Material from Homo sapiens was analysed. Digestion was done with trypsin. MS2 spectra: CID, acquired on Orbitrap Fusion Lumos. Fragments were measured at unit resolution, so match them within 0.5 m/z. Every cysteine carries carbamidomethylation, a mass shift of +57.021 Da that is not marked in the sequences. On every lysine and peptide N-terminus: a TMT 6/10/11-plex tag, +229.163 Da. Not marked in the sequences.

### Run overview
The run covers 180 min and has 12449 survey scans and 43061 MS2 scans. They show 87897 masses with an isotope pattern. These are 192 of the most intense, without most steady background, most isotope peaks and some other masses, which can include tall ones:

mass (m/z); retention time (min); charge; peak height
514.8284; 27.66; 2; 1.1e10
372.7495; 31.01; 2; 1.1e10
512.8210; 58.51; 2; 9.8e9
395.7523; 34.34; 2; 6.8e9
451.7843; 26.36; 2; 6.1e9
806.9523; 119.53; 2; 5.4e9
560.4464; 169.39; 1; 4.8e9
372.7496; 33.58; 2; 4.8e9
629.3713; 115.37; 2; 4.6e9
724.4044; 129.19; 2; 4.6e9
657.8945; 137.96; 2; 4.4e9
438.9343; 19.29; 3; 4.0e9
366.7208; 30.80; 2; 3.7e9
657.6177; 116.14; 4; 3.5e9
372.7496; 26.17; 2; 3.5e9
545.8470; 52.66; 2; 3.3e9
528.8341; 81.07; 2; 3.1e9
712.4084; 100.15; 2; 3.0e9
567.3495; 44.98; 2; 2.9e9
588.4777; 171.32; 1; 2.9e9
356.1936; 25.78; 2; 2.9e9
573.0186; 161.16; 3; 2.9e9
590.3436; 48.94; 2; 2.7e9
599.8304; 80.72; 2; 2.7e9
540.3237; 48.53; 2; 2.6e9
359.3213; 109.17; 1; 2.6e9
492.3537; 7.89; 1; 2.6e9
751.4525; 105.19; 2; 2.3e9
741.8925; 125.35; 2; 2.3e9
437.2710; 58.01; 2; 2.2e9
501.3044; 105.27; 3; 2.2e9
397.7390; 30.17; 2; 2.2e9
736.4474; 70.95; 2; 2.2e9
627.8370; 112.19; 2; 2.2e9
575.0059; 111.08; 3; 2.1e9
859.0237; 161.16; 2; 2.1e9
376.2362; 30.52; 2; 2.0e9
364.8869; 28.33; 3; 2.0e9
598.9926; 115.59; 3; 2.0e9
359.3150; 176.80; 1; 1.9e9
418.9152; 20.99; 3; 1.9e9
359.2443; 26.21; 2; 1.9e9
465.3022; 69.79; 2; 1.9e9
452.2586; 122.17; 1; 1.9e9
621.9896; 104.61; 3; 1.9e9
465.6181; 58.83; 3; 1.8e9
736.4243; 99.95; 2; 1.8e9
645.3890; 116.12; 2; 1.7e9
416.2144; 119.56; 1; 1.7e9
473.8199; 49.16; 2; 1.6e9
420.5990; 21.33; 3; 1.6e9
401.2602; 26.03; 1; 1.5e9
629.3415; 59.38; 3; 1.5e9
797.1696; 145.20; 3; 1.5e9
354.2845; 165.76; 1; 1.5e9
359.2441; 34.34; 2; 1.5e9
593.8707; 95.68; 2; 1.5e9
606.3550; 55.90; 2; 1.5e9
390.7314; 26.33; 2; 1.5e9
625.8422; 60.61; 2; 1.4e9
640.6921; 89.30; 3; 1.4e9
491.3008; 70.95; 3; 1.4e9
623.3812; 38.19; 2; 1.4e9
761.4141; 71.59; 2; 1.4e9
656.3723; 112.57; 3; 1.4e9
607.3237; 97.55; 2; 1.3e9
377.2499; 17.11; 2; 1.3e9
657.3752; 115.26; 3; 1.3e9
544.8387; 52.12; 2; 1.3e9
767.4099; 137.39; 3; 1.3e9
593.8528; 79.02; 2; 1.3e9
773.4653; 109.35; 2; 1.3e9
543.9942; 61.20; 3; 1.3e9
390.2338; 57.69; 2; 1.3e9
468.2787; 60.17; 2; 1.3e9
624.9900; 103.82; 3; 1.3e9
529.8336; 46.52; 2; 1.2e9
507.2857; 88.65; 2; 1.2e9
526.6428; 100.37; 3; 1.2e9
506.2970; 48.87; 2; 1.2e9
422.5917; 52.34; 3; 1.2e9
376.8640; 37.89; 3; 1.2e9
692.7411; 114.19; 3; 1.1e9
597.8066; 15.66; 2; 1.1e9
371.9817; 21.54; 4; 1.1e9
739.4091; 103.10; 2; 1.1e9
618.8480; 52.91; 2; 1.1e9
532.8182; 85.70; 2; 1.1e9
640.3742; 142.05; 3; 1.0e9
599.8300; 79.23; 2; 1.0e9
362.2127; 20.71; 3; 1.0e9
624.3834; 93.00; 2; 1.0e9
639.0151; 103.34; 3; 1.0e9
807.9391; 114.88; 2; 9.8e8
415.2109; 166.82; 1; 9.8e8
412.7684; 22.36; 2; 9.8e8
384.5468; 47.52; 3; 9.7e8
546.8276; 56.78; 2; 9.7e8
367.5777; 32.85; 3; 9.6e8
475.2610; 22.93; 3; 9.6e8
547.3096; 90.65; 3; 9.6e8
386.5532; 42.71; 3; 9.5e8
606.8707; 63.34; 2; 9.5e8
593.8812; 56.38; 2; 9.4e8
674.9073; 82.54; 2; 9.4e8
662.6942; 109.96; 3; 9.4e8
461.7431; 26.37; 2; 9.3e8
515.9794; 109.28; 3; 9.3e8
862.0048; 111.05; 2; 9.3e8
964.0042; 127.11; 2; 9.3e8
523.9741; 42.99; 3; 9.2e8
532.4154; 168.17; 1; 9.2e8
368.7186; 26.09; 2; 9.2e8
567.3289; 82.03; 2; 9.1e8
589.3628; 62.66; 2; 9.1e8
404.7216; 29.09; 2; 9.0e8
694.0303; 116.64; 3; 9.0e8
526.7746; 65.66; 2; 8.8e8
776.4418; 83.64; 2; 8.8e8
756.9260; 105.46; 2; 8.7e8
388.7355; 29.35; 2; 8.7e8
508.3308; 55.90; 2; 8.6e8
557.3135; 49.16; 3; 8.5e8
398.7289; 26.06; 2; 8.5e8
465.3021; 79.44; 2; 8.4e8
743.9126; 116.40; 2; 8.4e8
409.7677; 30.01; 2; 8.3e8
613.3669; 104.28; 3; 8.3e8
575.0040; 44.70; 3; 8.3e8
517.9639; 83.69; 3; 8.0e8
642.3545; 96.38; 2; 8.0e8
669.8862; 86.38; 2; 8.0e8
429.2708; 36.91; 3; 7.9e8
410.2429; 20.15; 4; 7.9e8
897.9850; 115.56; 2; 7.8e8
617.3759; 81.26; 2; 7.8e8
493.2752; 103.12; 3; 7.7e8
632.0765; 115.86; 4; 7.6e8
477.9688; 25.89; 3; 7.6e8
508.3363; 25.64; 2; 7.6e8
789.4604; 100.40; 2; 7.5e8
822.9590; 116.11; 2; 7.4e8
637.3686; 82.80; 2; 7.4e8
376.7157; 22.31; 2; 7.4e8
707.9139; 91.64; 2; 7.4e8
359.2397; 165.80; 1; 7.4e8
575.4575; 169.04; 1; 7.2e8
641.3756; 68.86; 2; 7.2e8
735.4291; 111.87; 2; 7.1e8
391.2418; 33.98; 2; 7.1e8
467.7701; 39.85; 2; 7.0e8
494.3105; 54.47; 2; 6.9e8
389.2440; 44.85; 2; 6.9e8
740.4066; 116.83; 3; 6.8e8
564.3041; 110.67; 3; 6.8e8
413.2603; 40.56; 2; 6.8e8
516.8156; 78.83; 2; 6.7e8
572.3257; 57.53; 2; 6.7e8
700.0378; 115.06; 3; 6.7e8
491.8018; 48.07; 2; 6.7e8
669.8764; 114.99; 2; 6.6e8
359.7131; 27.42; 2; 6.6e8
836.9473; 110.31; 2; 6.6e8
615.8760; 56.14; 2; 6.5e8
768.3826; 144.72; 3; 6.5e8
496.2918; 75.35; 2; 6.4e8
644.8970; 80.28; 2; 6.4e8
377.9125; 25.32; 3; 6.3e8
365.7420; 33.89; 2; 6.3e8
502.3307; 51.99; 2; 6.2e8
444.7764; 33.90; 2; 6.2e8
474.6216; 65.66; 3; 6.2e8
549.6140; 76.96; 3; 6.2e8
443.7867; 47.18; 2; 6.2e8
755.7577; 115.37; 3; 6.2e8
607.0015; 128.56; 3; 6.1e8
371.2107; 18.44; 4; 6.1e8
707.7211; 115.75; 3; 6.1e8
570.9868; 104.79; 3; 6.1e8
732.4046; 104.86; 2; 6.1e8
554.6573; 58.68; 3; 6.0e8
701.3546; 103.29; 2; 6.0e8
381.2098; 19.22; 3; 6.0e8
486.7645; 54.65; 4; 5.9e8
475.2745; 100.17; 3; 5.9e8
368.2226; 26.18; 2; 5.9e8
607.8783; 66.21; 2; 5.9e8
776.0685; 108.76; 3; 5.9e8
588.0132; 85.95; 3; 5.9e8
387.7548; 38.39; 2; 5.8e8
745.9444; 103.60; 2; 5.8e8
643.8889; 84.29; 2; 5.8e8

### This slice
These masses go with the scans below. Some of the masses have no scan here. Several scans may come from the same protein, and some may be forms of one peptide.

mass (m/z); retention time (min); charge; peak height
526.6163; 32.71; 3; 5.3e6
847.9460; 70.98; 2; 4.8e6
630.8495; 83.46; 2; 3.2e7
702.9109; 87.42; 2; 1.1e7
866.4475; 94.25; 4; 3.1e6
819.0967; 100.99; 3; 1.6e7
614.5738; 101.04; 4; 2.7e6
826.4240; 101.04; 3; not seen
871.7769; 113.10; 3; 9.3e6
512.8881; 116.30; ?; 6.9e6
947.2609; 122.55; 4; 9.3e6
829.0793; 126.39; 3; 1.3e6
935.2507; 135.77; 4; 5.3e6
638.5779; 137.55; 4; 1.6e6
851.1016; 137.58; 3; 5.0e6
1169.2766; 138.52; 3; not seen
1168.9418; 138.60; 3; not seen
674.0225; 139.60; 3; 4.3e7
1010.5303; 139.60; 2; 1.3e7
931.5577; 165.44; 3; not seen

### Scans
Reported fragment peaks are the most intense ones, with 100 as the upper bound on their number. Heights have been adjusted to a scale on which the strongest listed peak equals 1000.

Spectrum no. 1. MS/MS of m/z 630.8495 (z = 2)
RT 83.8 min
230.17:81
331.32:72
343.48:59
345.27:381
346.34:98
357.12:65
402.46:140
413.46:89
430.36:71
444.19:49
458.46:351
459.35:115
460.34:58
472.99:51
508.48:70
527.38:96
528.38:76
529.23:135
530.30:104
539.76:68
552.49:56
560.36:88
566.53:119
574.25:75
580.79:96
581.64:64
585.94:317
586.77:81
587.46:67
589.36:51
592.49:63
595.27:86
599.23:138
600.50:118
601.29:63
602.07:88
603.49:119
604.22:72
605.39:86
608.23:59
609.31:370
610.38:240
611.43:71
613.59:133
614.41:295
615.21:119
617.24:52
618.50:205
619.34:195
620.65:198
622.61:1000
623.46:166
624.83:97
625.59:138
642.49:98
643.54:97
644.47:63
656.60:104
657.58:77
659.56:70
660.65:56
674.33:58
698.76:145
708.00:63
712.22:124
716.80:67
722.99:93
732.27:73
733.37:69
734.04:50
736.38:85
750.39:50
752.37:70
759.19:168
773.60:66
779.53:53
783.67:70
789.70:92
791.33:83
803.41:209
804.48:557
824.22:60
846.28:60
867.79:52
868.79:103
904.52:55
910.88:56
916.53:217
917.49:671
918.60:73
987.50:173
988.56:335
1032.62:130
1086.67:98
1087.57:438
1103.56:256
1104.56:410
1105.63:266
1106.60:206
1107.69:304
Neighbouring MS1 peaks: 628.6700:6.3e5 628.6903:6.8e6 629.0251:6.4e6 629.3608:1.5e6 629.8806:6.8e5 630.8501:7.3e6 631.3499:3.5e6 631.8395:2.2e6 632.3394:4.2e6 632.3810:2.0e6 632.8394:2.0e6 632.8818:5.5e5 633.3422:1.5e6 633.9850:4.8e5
Best match: DIANCLAVR (0.99)
Source protein: Sorting nexin-16 (SNX16, P57768)
Peak labels: 345.27 y3 or b1; 402.46 y7^2+; 430.36 a2; 458.46 y4 or b2; 529.23 b3; 618.50 y5; 803.41 b5 or y7; 916.53 y8 or b6; 987.50 b7; 1086.67 b8

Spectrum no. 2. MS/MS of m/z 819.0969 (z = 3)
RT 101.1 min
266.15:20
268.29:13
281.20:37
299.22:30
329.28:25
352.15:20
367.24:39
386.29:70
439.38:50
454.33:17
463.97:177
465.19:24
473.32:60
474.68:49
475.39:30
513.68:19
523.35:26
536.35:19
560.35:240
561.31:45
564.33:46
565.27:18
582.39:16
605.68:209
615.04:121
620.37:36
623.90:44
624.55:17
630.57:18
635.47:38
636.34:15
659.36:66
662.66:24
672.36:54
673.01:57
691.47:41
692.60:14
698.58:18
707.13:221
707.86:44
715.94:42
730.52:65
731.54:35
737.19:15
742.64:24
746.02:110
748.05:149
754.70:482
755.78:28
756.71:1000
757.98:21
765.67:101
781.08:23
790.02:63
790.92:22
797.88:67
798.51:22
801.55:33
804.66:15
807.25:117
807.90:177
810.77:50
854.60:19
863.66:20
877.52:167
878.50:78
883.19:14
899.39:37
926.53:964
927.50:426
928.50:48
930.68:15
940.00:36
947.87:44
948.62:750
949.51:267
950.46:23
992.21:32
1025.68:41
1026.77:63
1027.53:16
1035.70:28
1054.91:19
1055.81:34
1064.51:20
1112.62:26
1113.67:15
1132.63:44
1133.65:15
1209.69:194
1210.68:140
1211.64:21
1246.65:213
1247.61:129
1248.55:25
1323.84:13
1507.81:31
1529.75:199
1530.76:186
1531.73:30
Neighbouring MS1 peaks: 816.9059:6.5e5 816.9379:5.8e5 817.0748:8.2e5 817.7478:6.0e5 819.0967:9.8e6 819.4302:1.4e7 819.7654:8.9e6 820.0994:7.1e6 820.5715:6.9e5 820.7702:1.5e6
Best match: FSGVAGEAPSNPSVPVAVSSGPGR (0.99)
Source protein: FH1/FH2 domain-containing protein 1 (FHOD1, Q9Y613)
Peak labels: 329.28 y3; 386.29 y4; 463.97 y10^2+; 473.32 y5; 560.35 y6; 561.31 y6 isotope; 605.68 y13^2+; 620.37 b4; 659.36 y7; 672.36 b12^2+; 691.47 b5; 692.60 b5 isotope; 707.13 b13-H2O^2+; 715.94 b13^2+; 754.70 y16^2+; 756.71 b14-H2O^2+; 765.67 b14^2+; 790.02 y17^2+; 863.66 b16^2+; 877.52 b7; 878.50 b7 isotope; 926.53 y10; 927.50 y10 isotope; 948.62 b18^2+ or b8; 992.21 b19^2+; 1025.68 y11; 1035.70 b20^2+; 1132.63 b10; 1133.65 b10 isotope; 1209.69 y13; 1210.68 y13 isotope; 1246.65 b11; 1247.61 b11 isotope; 1507.81 y16; 1529.75 b14; 1530.76 b14 isotope

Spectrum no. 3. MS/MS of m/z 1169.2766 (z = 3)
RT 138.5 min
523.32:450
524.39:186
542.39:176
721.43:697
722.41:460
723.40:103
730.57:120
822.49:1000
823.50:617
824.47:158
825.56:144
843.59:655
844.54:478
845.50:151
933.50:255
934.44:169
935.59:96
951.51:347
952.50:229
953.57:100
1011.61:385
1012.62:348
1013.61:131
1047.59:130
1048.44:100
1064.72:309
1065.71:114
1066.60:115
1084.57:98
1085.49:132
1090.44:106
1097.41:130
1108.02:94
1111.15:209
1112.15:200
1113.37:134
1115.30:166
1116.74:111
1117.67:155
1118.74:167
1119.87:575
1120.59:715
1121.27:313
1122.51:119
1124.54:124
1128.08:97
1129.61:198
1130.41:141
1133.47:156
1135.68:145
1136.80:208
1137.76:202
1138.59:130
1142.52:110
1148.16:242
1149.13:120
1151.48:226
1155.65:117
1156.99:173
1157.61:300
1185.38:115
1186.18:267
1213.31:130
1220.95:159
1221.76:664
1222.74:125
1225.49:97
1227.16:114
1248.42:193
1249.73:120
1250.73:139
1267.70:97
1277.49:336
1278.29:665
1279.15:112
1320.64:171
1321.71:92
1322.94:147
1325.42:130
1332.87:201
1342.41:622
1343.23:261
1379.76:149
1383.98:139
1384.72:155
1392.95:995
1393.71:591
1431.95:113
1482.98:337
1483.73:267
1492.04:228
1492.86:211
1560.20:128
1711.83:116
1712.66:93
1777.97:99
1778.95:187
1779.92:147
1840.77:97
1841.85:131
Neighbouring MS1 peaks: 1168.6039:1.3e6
Best match: QLASTLPAPLEN[Deamidated]AELCTQAMALETPTPGPPR picked at isotope +1 (0.40) / QLASTLPAPLENAELCTQAMALETPTPGPPR picked at isotope +2 (0.35) / QLASTLPAPLENAELCTQ[Deamidated]AMALETPTPGPPR picked at isotope +1 (0.15)
Deamidation and a 13C precursor both add about 1 Da.
Source protein: Ras and Rab interactor 3 (RIN3, Q8TB24)
Peak labels (best match): 523.32 y5; 542.39 b3; 721.43 y7; 730.57 b5; 822.49 y8; 823.50 y8 isotope; 843.59 b6; 933.50 y9-H2O; 951.51 y9; 952.50 y9 isotope; 1011.61 b8; 1047.59 y10-NH3; 1048.44 y10-NH3 isotope; 1064.72 y10; 1065.71 y10 isotope; 1084.57 b18^2+; 1117.67 y11-H2O; 1119.87 b19^2+; 1135.68 y11; 1142.52 y21^2+; 1221.76 b10; 1222.74 b10 isotope; 1277.49 b22^2+; 1320.64 y13-NH3; 1321.71 y13-NH3 isotope; 1342.41 b23^2+; 1392.95 b24^2+; 1492.04 b26^2+; 1778.95 b15; 1779.92 b15 isotope

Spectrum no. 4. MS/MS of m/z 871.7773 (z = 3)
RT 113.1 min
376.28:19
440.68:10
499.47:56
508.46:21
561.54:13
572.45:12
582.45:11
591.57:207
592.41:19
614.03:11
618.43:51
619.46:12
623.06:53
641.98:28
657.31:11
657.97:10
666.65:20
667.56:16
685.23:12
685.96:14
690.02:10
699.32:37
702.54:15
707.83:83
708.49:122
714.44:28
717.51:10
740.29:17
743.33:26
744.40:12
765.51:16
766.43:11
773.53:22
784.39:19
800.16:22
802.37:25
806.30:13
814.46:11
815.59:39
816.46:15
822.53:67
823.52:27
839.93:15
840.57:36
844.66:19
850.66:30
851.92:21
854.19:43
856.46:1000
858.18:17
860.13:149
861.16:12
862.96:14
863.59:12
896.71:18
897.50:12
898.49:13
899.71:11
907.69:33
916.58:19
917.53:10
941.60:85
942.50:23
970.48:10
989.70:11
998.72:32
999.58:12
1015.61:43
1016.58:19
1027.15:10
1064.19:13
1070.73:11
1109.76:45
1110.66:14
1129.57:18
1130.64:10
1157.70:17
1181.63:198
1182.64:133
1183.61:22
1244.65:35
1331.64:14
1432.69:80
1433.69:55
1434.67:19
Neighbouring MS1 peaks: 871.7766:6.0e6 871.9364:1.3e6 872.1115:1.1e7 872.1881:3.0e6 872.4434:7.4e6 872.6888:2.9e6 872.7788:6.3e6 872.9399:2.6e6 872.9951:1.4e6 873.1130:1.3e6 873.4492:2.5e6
Best match: IGGDAATTVNN[Deamidated]STPDFGFGGQK (0.60) / IGGDAATTVN[Deamidated]NSTPDFGFGGQK (0.40)
Positional isomers that this scan does not fully resolve.
Source protein: Far upstream element-binding protein 2 (KHSRP, Q92945)
Peak labels (best match): 591.57 y9^2+; 618.43 y4; 619.46 y4 isotope; 623.06 b11^2+; 641.98 y10^2+; 707.83 b13-H2O^2+; 714.44 b6; 800.16 y13^2+; 815.59 b7; 816.46 b7 isotope; 822.53 y6; 823.52 y6 isotope; 840.57 y14-H2O^2+; 941.60 y16-H2O^2+; 998.72 b18^2+; 1015.61 b9; 1016.58 b9 isotope; 1181.63 y9; 1182.64 y9 isotope; 1244.65 b11; 1432.69 b13; 1433.69 b13 isotope

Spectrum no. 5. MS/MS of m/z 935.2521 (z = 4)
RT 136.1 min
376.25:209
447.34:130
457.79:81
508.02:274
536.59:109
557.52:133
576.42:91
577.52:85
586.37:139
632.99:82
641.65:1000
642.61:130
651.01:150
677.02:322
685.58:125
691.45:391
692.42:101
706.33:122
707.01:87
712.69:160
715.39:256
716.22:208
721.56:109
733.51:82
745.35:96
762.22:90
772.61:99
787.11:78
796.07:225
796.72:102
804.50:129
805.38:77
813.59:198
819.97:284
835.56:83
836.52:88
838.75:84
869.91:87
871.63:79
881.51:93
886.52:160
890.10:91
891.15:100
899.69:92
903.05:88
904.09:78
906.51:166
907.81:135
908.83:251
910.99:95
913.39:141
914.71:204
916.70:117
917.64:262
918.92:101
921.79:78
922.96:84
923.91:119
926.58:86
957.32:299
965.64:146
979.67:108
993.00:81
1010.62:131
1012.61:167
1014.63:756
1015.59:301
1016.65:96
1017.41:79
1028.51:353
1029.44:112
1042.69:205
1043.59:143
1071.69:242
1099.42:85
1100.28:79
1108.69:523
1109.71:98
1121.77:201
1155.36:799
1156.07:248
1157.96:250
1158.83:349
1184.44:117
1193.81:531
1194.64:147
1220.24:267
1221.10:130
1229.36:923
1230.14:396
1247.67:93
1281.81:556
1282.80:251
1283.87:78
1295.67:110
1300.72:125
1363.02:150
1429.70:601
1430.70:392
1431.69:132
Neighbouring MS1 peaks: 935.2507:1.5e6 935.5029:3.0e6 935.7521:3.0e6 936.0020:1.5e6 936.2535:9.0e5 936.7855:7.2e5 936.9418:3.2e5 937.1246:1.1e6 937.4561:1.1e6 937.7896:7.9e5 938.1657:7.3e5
Best match: TLLQQTQEEEPSTQSSQAVAAPLGPLLDEAK (0.99)
Source protein: tRNA endonuclease ANKZF1 (ANKZF1, Q9H8Y5)
Peak labels: 376.25 y1; 447.34 y2; 508.02 y7^2+; 576.42 y3; 641.65 y10^2+; 677.02 y11^2+; 691.45 y4; 692.42 y4 isotope; 804.50 y5; 805.38 y5 isotope; 813.59 b5; 917.64 y6; 965.64 b15^2+; 1012.61 y18^2+; 1014.63 y7; 1015.59 y7 isotope; 1042.69 b7; 1043.59 b7 isotope; 1071.69 y8; 1108.69 b18^2+; 1155.36 y21^2+; 1193.81 b20^2+; 1229.36 b21^2+; 1281.81 y10; 1282.80 y10 isotope; 1300.72 b9; 1363.02 b24^2+; 1429.70 b10; 1430.70 b10 isotope

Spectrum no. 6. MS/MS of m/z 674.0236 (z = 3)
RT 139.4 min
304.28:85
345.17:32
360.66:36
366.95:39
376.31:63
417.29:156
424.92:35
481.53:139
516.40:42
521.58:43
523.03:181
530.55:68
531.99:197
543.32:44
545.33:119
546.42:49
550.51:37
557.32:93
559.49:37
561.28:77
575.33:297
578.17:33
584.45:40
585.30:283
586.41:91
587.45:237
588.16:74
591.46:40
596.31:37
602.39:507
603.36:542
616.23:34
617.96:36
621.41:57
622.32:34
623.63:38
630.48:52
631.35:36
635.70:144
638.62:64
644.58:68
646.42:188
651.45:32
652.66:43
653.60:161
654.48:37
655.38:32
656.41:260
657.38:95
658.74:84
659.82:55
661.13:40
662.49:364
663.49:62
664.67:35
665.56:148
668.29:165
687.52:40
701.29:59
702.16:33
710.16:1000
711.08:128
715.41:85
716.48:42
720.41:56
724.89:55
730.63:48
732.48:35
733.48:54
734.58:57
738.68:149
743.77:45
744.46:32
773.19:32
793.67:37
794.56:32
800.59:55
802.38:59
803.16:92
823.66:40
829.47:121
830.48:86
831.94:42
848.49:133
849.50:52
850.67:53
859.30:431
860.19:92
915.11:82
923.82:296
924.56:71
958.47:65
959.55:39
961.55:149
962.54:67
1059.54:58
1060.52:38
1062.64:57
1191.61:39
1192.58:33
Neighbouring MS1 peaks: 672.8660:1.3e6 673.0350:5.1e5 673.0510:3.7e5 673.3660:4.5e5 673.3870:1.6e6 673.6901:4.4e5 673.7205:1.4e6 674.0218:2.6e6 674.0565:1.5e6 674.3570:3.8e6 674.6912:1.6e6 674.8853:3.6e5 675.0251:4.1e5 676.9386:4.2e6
Best match: VDFEQLTENLGQLER (0.99)
Source protein: FH1/FH2 domain-containing protein 1 (FHOD1, Q9Y613)
Peak labels: 304.28 y2; 417.29 y3; 481.53 b6^2+; 523.03 b7-H2O^2+; 531.99 b7^2+; 545.33 y4; 546.42 y4 isotope; 585.30 y5-NH3; 586.41 y5-NH3 isotope; 591.46 b3; 602.39 y5; 653.60 b9^2+; 668.29 precursor-H2O^3+; 710.16 b10^2+; 715.41 y6; 716.48 y6 isotope; 720.41 b4; 738.68 b11^2+; 829.47 y7; 848.49 b5; 849.50 b5 isotope; 859.30 b13^2+; 923.82 b14^2+; 958.47 y8; 959.55 y8 isotope; 961.55 b6; 962.54 b6 isotope; 1059.54 y9; 1060.52 y9 isotope; 1062.64 b7; 1191.61 b8; 1192.58 b8 isotope

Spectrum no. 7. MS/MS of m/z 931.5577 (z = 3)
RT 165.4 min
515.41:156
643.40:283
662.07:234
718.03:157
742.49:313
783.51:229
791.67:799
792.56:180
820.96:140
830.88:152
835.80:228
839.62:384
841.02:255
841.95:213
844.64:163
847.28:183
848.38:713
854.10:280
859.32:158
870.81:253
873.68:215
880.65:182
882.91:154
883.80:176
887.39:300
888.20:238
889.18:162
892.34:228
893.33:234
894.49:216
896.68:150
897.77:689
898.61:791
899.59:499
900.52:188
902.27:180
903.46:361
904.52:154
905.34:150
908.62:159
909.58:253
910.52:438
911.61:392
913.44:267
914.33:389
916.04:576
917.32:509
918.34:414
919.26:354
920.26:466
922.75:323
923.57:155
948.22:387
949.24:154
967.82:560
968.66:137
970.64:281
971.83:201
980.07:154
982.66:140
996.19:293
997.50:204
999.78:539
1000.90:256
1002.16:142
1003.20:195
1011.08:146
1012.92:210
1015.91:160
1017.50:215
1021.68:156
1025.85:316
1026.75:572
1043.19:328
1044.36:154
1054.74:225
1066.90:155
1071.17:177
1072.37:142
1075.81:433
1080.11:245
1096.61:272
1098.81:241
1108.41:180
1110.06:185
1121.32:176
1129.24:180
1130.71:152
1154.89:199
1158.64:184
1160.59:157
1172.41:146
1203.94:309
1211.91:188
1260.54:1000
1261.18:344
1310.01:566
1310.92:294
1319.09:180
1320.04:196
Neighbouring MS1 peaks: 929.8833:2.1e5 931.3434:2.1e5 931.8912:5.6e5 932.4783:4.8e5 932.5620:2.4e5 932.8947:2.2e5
Best match: LLLTWNPSSVQLLVTGVVQQIVR (0.90)
Source protein: HEAT repeat-containing protein 5B (HEATR5B, Q9P2D3)
Peak labels: 515.41 y4; 643.40 y5; 742.49 y6; 791.67 b12^2+; 848.38 b13^2+; 897.77 b14^2+; 898.61 y8; 899.59 y8 isotope; 948.22 b15^2+; 967.82 b16-H2O^2+; 970.64 b6; 971.83 b6 isotope; 999.78 y9; 1000.90 y9 isotope; 1075.81 b18^2+; 1098.81 y10; 1203.94 b20^2+; 1260.54 b21^2+; 1310.01 b22^2+

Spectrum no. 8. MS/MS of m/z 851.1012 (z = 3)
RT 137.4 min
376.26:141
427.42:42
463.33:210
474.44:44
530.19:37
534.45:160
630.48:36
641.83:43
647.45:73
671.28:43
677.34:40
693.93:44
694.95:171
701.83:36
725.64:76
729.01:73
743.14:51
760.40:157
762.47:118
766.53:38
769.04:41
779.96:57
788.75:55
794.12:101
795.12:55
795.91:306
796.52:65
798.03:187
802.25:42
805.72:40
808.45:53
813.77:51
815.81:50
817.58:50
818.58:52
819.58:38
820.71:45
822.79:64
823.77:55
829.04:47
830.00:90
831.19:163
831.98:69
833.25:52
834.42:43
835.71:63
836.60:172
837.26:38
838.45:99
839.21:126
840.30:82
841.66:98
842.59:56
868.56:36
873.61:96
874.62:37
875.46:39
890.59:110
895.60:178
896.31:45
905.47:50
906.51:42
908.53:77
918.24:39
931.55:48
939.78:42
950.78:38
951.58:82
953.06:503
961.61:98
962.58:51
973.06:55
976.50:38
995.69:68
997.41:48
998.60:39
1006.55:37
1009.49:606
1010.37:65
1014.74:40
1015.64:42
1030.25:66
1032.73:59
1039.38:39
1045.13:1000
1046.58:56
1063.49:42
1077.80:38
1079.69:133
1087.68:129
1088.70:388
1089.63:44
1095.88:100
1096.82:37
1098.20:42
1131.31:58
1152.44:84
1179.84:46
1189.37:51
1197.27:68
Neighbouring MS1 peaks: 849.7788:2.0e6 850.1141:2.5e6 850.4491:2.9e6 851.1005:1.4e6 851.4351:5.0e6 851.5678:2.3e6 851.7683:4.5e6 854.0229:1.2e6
Best match: HELMQYDLEMAAQDLASK (0.99)
Source protein: Sorting nexin-4 (SNX4, O95219)
Peak labels: 376.26 y1; 463.33 y2; 534.45 y3; 647.45 y4; 760.40 b10^2+; 762.47 y5; 795.91 b11^2+; 868.56 b5; 873.61 y6-NH3; 874.62 y6-NH3 isotope; 890.59 y6; 895.60 b13^2+; 953.06 b14^2+; 961.61 y7; 962.58 y7 isotope; 1009.49 b15^2+; 1015.64 y8-NH3; 1045.13 b16^2+; 1079.69 b17-H2O^2+; 1088.70 b17^2+

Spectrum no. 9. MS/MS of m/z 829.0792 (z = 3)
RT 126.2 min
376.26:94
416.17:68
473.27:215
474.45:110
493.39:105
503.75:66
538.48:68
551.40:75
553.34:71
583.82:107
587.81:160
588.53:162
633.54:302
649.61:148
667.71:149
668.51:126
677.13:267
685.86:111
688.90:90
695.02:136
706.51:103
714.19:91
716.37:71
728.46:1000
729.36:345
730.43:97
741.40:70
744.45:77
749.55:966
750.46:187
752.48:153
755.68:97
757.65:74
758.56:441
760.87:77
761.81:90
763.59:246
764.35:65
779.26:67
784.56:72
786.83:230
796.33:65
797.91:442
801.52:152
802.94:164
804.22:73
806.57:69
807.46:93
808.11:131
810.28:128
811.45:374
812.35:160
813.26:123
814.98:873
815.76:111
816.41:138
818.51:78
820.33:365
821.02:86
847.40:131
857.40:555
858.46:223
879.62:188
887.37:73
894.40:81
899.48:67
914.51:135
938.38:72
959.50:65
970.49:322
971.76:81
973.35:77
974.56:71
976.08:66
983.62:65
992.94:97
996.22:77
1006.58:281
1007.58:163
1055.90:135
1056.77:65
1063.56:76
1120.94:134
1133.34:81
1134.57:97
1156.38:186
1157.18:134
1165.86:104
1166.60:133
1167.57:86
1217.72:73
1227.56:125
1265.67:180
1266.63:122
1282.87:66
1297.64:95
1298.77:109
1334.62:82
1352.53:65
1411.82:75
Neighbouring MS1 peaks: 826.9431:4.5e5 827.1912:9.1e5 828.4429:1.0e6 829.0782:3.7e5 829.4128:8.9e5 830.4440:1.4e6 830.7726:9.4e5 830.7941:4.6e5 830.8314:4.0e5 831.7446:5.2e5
Best match: SSVQDFICVSYLEPEQQAR (0.90)
Source protein: Ras and Rab interactor 3 (RIN3, Q8TB24)
Peak labels: 376.26 a2; 633.54 b9^2+; 677.13 b10^2+; 728.46 y6; 729.36 y6 isotope; 749.55 b11-H2O^2+; 758.56 b11^2+; 814.98 b12^2+; 857.40 y7; 858.46 y7 isotope; 879.62 b13^2+; 970.49 y8; 1006.58 b7; 1007.58 b7 isotope; 1156.38 b18^2+; 1166.60 b8; 1167.57 b8 isotope; 1265.67 b9; 1266.63 b9 isotope

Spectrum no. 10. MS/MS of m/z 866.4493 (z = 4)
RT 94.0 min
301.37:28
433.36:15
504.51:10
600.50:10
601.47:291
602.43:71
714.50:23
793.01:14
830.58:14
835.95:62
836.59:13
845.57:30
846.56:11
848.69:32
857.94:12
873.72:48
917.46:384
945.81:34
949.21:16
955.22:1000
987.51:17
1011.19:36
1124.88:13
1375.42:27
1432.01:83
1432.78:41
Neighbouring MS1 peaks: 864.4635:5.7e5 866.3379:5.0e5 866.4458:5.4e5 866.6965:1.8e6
Best match: GRGGPPGQFHDNANGGQNGTVQEIMIPAGK (0.90)
Source protein: Far upstream element-binding protein 2 (KHSRP, Q92945)
Peak labels: 301.37 y4^2+; 433.36 y2; 601.47 y4; 602.43 y4 isotope; 714.50 y5; 835.95 b23^3+; 845.57 y6; 846.56 y6 isotope; 873.72 b24^3+; 917.46 b25^3+; 955.22 b26^3+; 1011.19 b28^3+; 1375.42 b25^2+; 1432.01 b26^2+

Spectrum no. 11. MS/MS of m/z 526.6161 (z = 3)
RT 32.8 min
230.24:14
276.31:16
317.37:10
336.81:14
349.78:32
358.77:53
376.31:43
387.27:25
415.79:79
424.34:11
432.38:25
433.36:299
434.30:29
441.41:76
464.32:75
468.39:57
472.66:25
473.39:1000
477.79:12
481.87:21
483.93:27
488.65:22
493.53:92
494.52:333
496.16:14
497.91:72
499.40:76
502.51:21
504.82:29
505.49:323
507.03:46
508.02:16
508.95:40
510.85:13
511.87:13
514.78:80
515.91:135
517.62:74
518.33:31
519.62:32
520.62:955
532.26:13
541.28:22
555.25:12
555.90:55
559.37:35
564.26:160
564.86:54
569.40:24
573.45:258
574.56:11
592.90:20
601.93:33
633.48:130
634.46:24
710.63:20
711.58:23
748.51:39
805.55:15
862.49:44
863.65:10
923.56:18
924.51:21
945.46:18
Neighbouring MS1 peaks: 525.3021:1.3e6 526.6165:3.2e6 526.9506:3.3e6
Best match: THTM[Oxidation]GGDLSGK (0.99)
Source protein: Kinesin-like protein KIF2C (KIF2C, Q99661)
Peak labels: 358.77 b4^2+; 376.31 y1; 387.27 b5^2+; 415.79 b6^2+; 433.36 y2; 434.30 y2 isotope; 468.39 b2; 473.39 b7^2+; 505.49 y8^2+; 555.90 y9^2+; 564.26 b9-H2O^2+; 569.40 b3; 573.45 b9^2+; 601.93 b10^2+; 633.48 y4; 634.46 y4 isotope; 748.51 y5; 805.55 y6; 862.49 y7; 863.65 y7 isotope; 945.46 b7

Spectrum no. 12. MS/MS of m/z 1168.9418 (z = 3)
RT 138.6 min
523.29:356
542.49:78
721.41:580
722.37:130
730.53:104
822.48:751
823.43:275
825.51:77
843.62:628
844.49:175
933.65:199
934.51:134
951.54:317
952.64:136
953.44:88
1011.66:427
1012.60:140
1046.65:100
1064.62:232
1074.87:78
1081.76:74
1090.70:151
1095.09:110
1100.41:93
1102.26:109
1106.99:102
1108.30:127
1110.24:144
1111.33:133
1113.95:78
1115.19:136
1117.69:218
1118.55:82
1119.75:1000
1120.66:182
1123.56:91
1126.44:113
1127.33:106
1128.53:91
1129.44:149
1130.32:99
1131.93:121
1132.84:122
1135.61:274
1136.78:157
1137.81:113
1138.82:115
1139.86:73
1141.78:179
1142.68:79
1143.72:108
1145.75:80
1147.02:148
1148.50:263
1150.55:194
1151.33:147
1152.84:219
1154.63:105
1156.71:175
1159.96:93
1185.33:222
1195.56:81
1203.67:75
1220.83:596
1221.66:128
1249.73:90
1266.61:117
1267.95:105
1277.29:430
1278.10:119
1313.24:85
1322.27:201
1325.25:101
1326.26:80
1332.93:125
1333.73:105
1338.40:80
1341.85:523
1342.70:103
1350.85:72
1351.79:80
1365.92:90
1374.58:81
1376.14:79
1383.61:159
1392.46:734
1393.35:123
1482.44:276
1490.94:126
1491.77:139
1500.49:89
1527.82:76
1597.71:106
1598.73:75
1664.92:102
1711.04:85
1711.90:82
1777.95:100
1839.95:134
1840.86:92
Best match: QLASTLPAPLENAELCTQAMALETPTPGPPR picked at isotope +1 (0.99)
Source protein: Ras and Rab interactor 3 (RIN3, Q8TB24)
Peak labels: 523.29 y5; 542.49 b3; 721.41 y7; 722.37 y7 isotope; 730.53 b5; 822.48 y8; 823.43 y8 isotope; 825.51 b6-H2O; 843.62 b6; 844.49 b6 isotope; 951.54 y9; 952.64 y9 isotope; 1011.66 b8; 1012.60 b8 isotope; 1046.65 y10-H2O; 1064.62 y10; 1090.70 b9-H2O; 1119.75 b19^2+; 1135.61 y11; 1136.78 y11 isotope; 1185.33 b20^2+; 1203.67 b10-H2O; 1220.83 b21^2+; 1266.61 y12; 1277.29 b22^2+; 1341.85 b23^2+; 1350.85 b11; 1392.46 b24^2+; 1664.92 b14; 1777.95 b15; 1839.95 y17; 1840.86 y17 isotope

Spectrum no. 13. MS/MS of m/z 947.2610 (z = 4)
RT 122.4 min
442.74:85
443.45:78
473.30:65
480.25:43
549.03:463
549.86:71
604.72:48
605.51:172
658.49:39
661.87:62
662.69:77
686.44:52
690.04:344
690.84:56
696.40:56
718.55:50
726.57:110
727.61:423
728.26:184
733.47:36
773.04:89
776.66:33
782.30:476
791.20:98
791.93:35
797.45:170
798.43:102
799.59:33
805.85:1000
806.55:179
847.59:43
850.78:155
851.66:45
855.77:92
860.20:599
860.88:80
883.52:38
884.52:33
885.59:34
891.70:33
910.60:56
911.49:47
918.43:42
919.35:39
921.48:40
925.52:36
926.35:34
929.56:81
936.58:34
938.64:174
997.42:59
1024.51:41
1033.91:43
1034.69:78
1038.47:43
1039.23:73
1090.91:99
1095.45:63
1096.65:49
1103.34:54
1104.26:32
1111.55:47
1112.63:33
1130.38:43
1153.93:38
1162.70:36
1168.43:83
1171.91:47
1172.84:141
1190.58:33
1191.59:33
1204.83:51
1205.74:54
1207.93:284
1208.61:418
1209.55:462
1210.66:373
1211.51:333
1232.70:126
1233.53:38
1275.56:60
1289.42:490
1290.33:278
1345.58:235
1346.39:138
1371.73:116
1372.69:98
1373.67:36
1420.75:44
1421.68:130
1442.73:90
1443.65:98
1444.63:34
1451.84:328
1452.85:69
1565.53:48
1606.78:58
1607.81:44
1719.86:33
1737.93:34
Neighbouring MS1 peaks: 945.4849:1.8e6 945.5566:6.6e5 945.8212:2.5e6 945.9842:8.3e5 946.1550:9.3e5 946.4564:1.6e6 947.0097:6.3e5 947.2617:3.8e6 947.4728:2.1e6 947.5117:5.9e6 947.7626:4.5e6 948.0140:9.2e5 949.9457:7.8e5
Best match: AKPEPDILEEEKIYAYPSNITSETGFR picked at isotope +1 (0.99)
Source protein: Transmembrane protein 192 (TMEM192, Q8IY95)
Peak labels: 442.74 b4^2+; 480.25 y4; 549.03 b6^2+; 605.51 b7^2+; 658.49 b2; 696.40 y6; 726.57 b9^2+; 727.61 a3 or b13^3+; 791.20 b10^2+; 797.45 y7; 798.43 y7 isotope; 805.85 b15^3+; 855.77 b11^2+; 860.20 y15^2+; 910.60 y8; 1024.51 y9; 1038.47 y16^2+; 1090.91 b13^2+; 1111.55 y10; 1112.63 y10 isotope; 1190.58 y11-H2O; 1207.93 b15^2+; 1208.61 y11; 1209.55 b7; 1210.66 b7 isotope; 1289.42 b16^2+; 1345.58 y21^2+; 1371.73 y12; 1372.69 y12 isotope; 1442.73 y13; 1443.65 y13 isotope; 1451.84 b9; 1452.85 b9 isotope

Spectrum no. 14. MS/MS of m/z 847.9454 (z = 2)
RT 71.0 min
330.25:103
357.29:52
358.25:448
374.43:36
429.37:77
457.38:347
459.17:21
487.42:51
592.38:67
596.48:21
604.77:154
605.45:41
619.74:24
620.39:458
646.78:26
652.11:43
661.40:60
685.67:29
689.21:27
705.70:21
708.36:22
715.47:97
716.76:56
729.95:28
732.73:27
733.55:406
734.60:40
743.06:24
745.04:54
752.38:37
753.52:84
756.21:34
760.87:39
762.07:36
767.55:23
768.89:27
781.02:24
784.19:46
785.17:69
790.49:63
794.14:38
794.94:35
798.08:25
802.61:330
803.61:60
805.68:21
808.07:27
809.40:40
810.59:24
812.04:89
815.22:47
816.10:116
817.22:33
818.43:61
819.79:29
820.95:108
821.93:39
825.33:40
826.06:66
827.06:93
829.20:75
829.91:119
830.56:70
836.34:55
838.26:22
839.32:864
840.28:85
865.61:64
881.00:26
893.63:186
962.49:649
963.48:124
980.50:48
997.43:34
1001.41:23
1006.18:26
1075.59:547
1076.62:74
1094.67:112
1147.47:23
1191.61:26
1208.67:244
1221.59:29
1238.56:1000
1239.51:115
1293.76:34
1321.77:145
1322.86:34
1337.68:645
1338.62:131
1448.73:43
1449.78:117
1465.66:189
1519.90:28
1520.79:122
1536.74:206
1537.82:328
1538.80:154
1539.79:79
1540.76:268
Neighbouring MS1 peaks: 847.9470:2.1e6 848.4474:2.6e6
Best match: QVYICSNNIQAR (0.99)
Source protein: Metalloreductase STEAP2 (STEAP2, Q8NFT2)
Peak labels: 330.25 a1; 357.29 y3-NH3; 358.25 b1; 429.37 a2; 457.38 b2; 487.42 y4; 592.38 a3; 620.39 b3; 715.47 y6 or b4-H2O; 733.55 b4; 734.60 b4 isotope; 802.61 y7; 803.61 y7 isotope; 839.32 precursor-H2O^2+; 865.61 a5; 893.63 b5; 962.49 y8; 963.48 y8 isotope; 980.50 b6; 1075.59 y9; 1094.67 b7; 1191.61 b8-NH3; 1208.67 b8; 1221.59 y10-NH3; 1238.56 y10; 1239.51 y10 isotope; 1293.76 a9; 1321.77 b9; 1322.86 b9 isotope; 1337.68 y11; 1338.62 y11 isotope; 1449.78 b10; 1520.79 b11

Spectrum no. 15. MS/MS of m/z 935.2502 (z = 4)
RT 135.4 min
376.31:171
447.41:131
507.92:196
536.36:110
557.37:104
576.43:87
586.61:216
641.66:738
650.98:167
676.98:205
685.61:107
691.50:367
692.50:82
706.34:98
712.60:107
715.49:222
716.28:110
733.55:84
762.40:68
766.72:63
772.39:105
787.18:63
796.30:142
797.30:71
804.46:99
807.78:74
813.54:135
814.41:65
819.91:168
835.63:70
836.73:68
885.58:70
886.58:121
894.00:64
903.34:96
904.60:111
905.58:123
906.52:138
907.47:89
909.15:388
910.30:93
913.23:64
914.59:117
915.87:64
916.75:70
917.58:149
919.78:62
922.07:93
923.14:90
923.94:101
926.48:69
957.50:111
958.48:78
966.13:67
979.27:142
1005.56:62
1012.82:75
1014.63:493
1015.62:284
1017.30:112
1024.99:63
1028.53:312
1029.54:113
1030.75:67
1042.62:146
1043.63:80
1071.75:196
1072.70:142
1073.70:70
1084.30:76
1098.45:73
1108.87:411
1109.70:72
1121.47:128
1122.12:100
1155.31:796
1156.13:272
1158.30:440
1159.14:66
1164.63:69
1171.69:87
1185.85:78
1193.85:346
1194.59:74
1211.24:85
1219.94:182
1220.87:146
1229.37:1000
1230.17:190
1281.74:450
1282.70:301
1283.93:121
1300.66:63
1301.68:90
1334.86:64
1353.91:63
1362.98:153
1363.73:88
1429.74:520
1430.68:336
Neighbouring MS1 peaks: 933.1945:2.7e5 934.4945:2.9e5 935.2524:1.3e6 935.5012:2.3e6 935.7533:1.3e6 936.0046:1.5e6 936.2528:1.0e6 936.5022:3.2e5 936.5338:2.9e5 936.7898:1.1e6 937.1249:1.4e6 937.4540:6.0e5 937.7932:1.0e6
The same precursor as scan 5. Recurring here: that scan's y7, y7^2+, y8, y10, y10^2+, y11^2+, y18^2+ and y21^2+.
Best match: TLLQQTQEEEPSTQSSQAVAAPLGPLLDEAK (0.99)
Source protein: tRNA endonuclease ANKZF1 (ANKZF1, Q9H8Y5)
Peak labels: 376.31 y1; 447.41 y2; 507.92 y7^2+; 536.36 y8^2+; 557.37 b3; 576.43 y3; 641.66 y10^2+; 676.98 y11^2+; 685.61 b4; 691.50 y4; 692.50 y4 isotope; 712.60 y12^2+; 804.46 y5; 813.54 b5; 814.41 b5 isotope; 886.58 a6; 914.59 b6; 917.58 y6; 1012.82 y18^2+; 1014.63 y7; 1015.62 y7 isotope; 1042.62 b7; 1043.63 b7 isotope; 1071.75 y8; 1072.70 y8 isotope; 1108.87 b18^2+; 1155.31 y21^2+; 1158.30 b19^2+; 1171.69 b8; 1193.85 b20^2+; 1219.94 y22^2+; 1229.37 b21^2+; 1281.74 y10; 1282.70 y10 isotope; 1300.66 b9; 1334.86 y11-H2O; 1353.91 b24-H2O^2+; 1362.98 b24^2+; 1429.74 b10; 1430.68 b10 isotope

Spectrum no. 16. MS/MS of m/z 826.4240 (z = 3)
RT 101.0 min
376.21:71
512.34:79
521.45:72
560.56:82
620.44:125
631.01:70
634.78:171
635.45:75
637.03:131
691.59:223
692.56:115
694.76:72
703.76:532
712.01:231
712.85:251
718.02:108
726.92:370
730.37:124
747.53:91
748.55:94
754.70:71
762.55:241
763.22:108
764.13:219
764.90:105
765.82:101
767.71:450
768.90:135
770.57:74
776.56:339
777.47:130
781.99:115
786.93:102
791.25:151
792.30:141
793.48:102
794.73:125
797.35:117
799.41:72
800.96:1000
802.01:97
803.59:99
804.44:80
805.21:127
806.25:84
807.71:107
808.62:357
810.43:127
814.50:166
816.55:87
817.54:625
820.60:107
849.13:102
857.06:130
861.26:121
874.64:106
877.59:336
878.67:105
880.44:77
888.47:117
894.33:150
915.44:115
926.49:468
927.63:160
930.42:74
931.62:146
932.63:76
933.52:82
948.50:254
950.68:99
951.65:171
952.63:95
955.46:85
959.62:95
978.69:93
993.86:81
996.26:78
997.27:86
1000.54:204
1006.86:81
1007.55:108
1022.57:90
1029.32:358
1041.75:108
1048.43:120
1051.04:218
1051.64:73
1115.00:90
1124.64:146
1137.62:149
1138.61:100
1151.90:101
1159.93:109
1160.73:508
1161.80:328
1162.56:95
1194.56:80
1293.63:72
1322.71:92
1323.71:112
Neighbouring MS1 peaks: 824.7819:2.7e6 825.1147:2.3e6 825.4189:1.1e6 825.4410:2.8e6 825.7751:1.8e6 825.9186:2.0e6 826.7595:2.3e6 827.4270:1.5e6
Best match: unknown

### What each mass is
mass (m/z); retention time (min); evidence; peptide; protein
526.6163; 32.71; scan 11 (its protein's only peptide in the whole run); THTM[Oxidation]GGDLSGK; KIF2C (rests on one peptide)
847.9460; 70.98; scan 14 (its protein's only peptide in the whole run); QVYICSNNIQAR; STEAP2 (rests on one peptide)
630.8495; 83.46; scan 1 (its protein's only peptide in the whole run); DIANCLAVR; SNX16 (rests on one peptide)
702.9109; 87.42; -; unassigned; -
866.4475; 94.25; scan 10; GRGGPPGQFHDNANGGQNGTVQEIMIPAGK; KHSRP
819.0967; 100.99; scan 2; FSGVAGEAPSNPSVPVAVSSGPGR; FHOD1
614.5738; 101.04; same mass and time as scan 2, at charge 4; FSGVAGEAPSNPSVPVAVSSGPGR; FHOD1
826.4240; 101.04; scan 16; unassigned; -
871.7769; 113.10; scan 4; IGGDAATTVNN[Deamidated]STPDFGFGGQK (site uncertain); KHSRP
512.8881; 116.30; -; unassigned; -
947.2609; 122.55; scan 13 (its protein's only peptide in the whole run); AKPEPDILEEEKIYAYPSNITSETGFR picked at isotope +1; TMEM192 (rests on one peptide)
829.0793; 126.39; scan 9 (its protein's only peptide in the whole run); SSVQDFICVSYLEPEQQAR; RIN3 (rests on one peptide)
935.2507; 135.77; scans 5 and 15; TLLQQTQEEEPSTQSSQAVAAPLGPLLDEAK; ANKZF1
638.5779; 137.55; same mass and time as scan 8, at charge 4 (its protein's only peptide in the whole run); HELMQYDLEMAAQDLASK; SNX4 (rests on one peptide)
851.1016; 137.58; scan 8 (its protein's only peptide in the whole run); HELMQYDLEMAAQDLASK; SNX4 (rests on one peptide)
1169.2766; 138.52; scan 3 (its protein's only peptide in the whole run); QLASTLPAPLEN[Deamidated]AELCTQAMALETPTPGPPR picked at isotope +1 (uncertain); RIN3 (rests on one peptide)
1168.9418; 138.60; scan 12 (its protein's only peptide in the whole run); QLASTLPAPLENAELCTQAMALETPTPGPPR picked at isotope +1; RIN3 (rests on one peptide)
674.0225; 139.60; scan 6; VDFEQLTENLGQLER; FHOD1
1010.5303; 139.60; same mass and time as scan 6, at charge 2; VDFEQLTENLGQLER; FHOD1
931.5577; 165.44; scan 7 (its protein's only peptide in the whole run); LLLTWNPSSVQLLVTGVVQQIVR; HEATR5B (rests on one peptide)

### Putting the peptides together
- Scans 2 and 6: 2 peptides of FH1/FH2 domain-containing protein 1 (FHOD1, Q9Y613). These scans cover residues 890-904 and 1021-1044 of its 1164 residues.
- Scans 3, 9 and 12: 2 peptides of Ras and Rab interactor 3 (RIN3, Q8TB24). These scans cover residues 469-499 and 874-892 of its 985 residues.
- Scans 4 and 10: 2 peptides of Far upstream element-binding protein 2 (KHSRP, Q92945). These scans cover residues 88-109 and 215-244 of its 711 residues.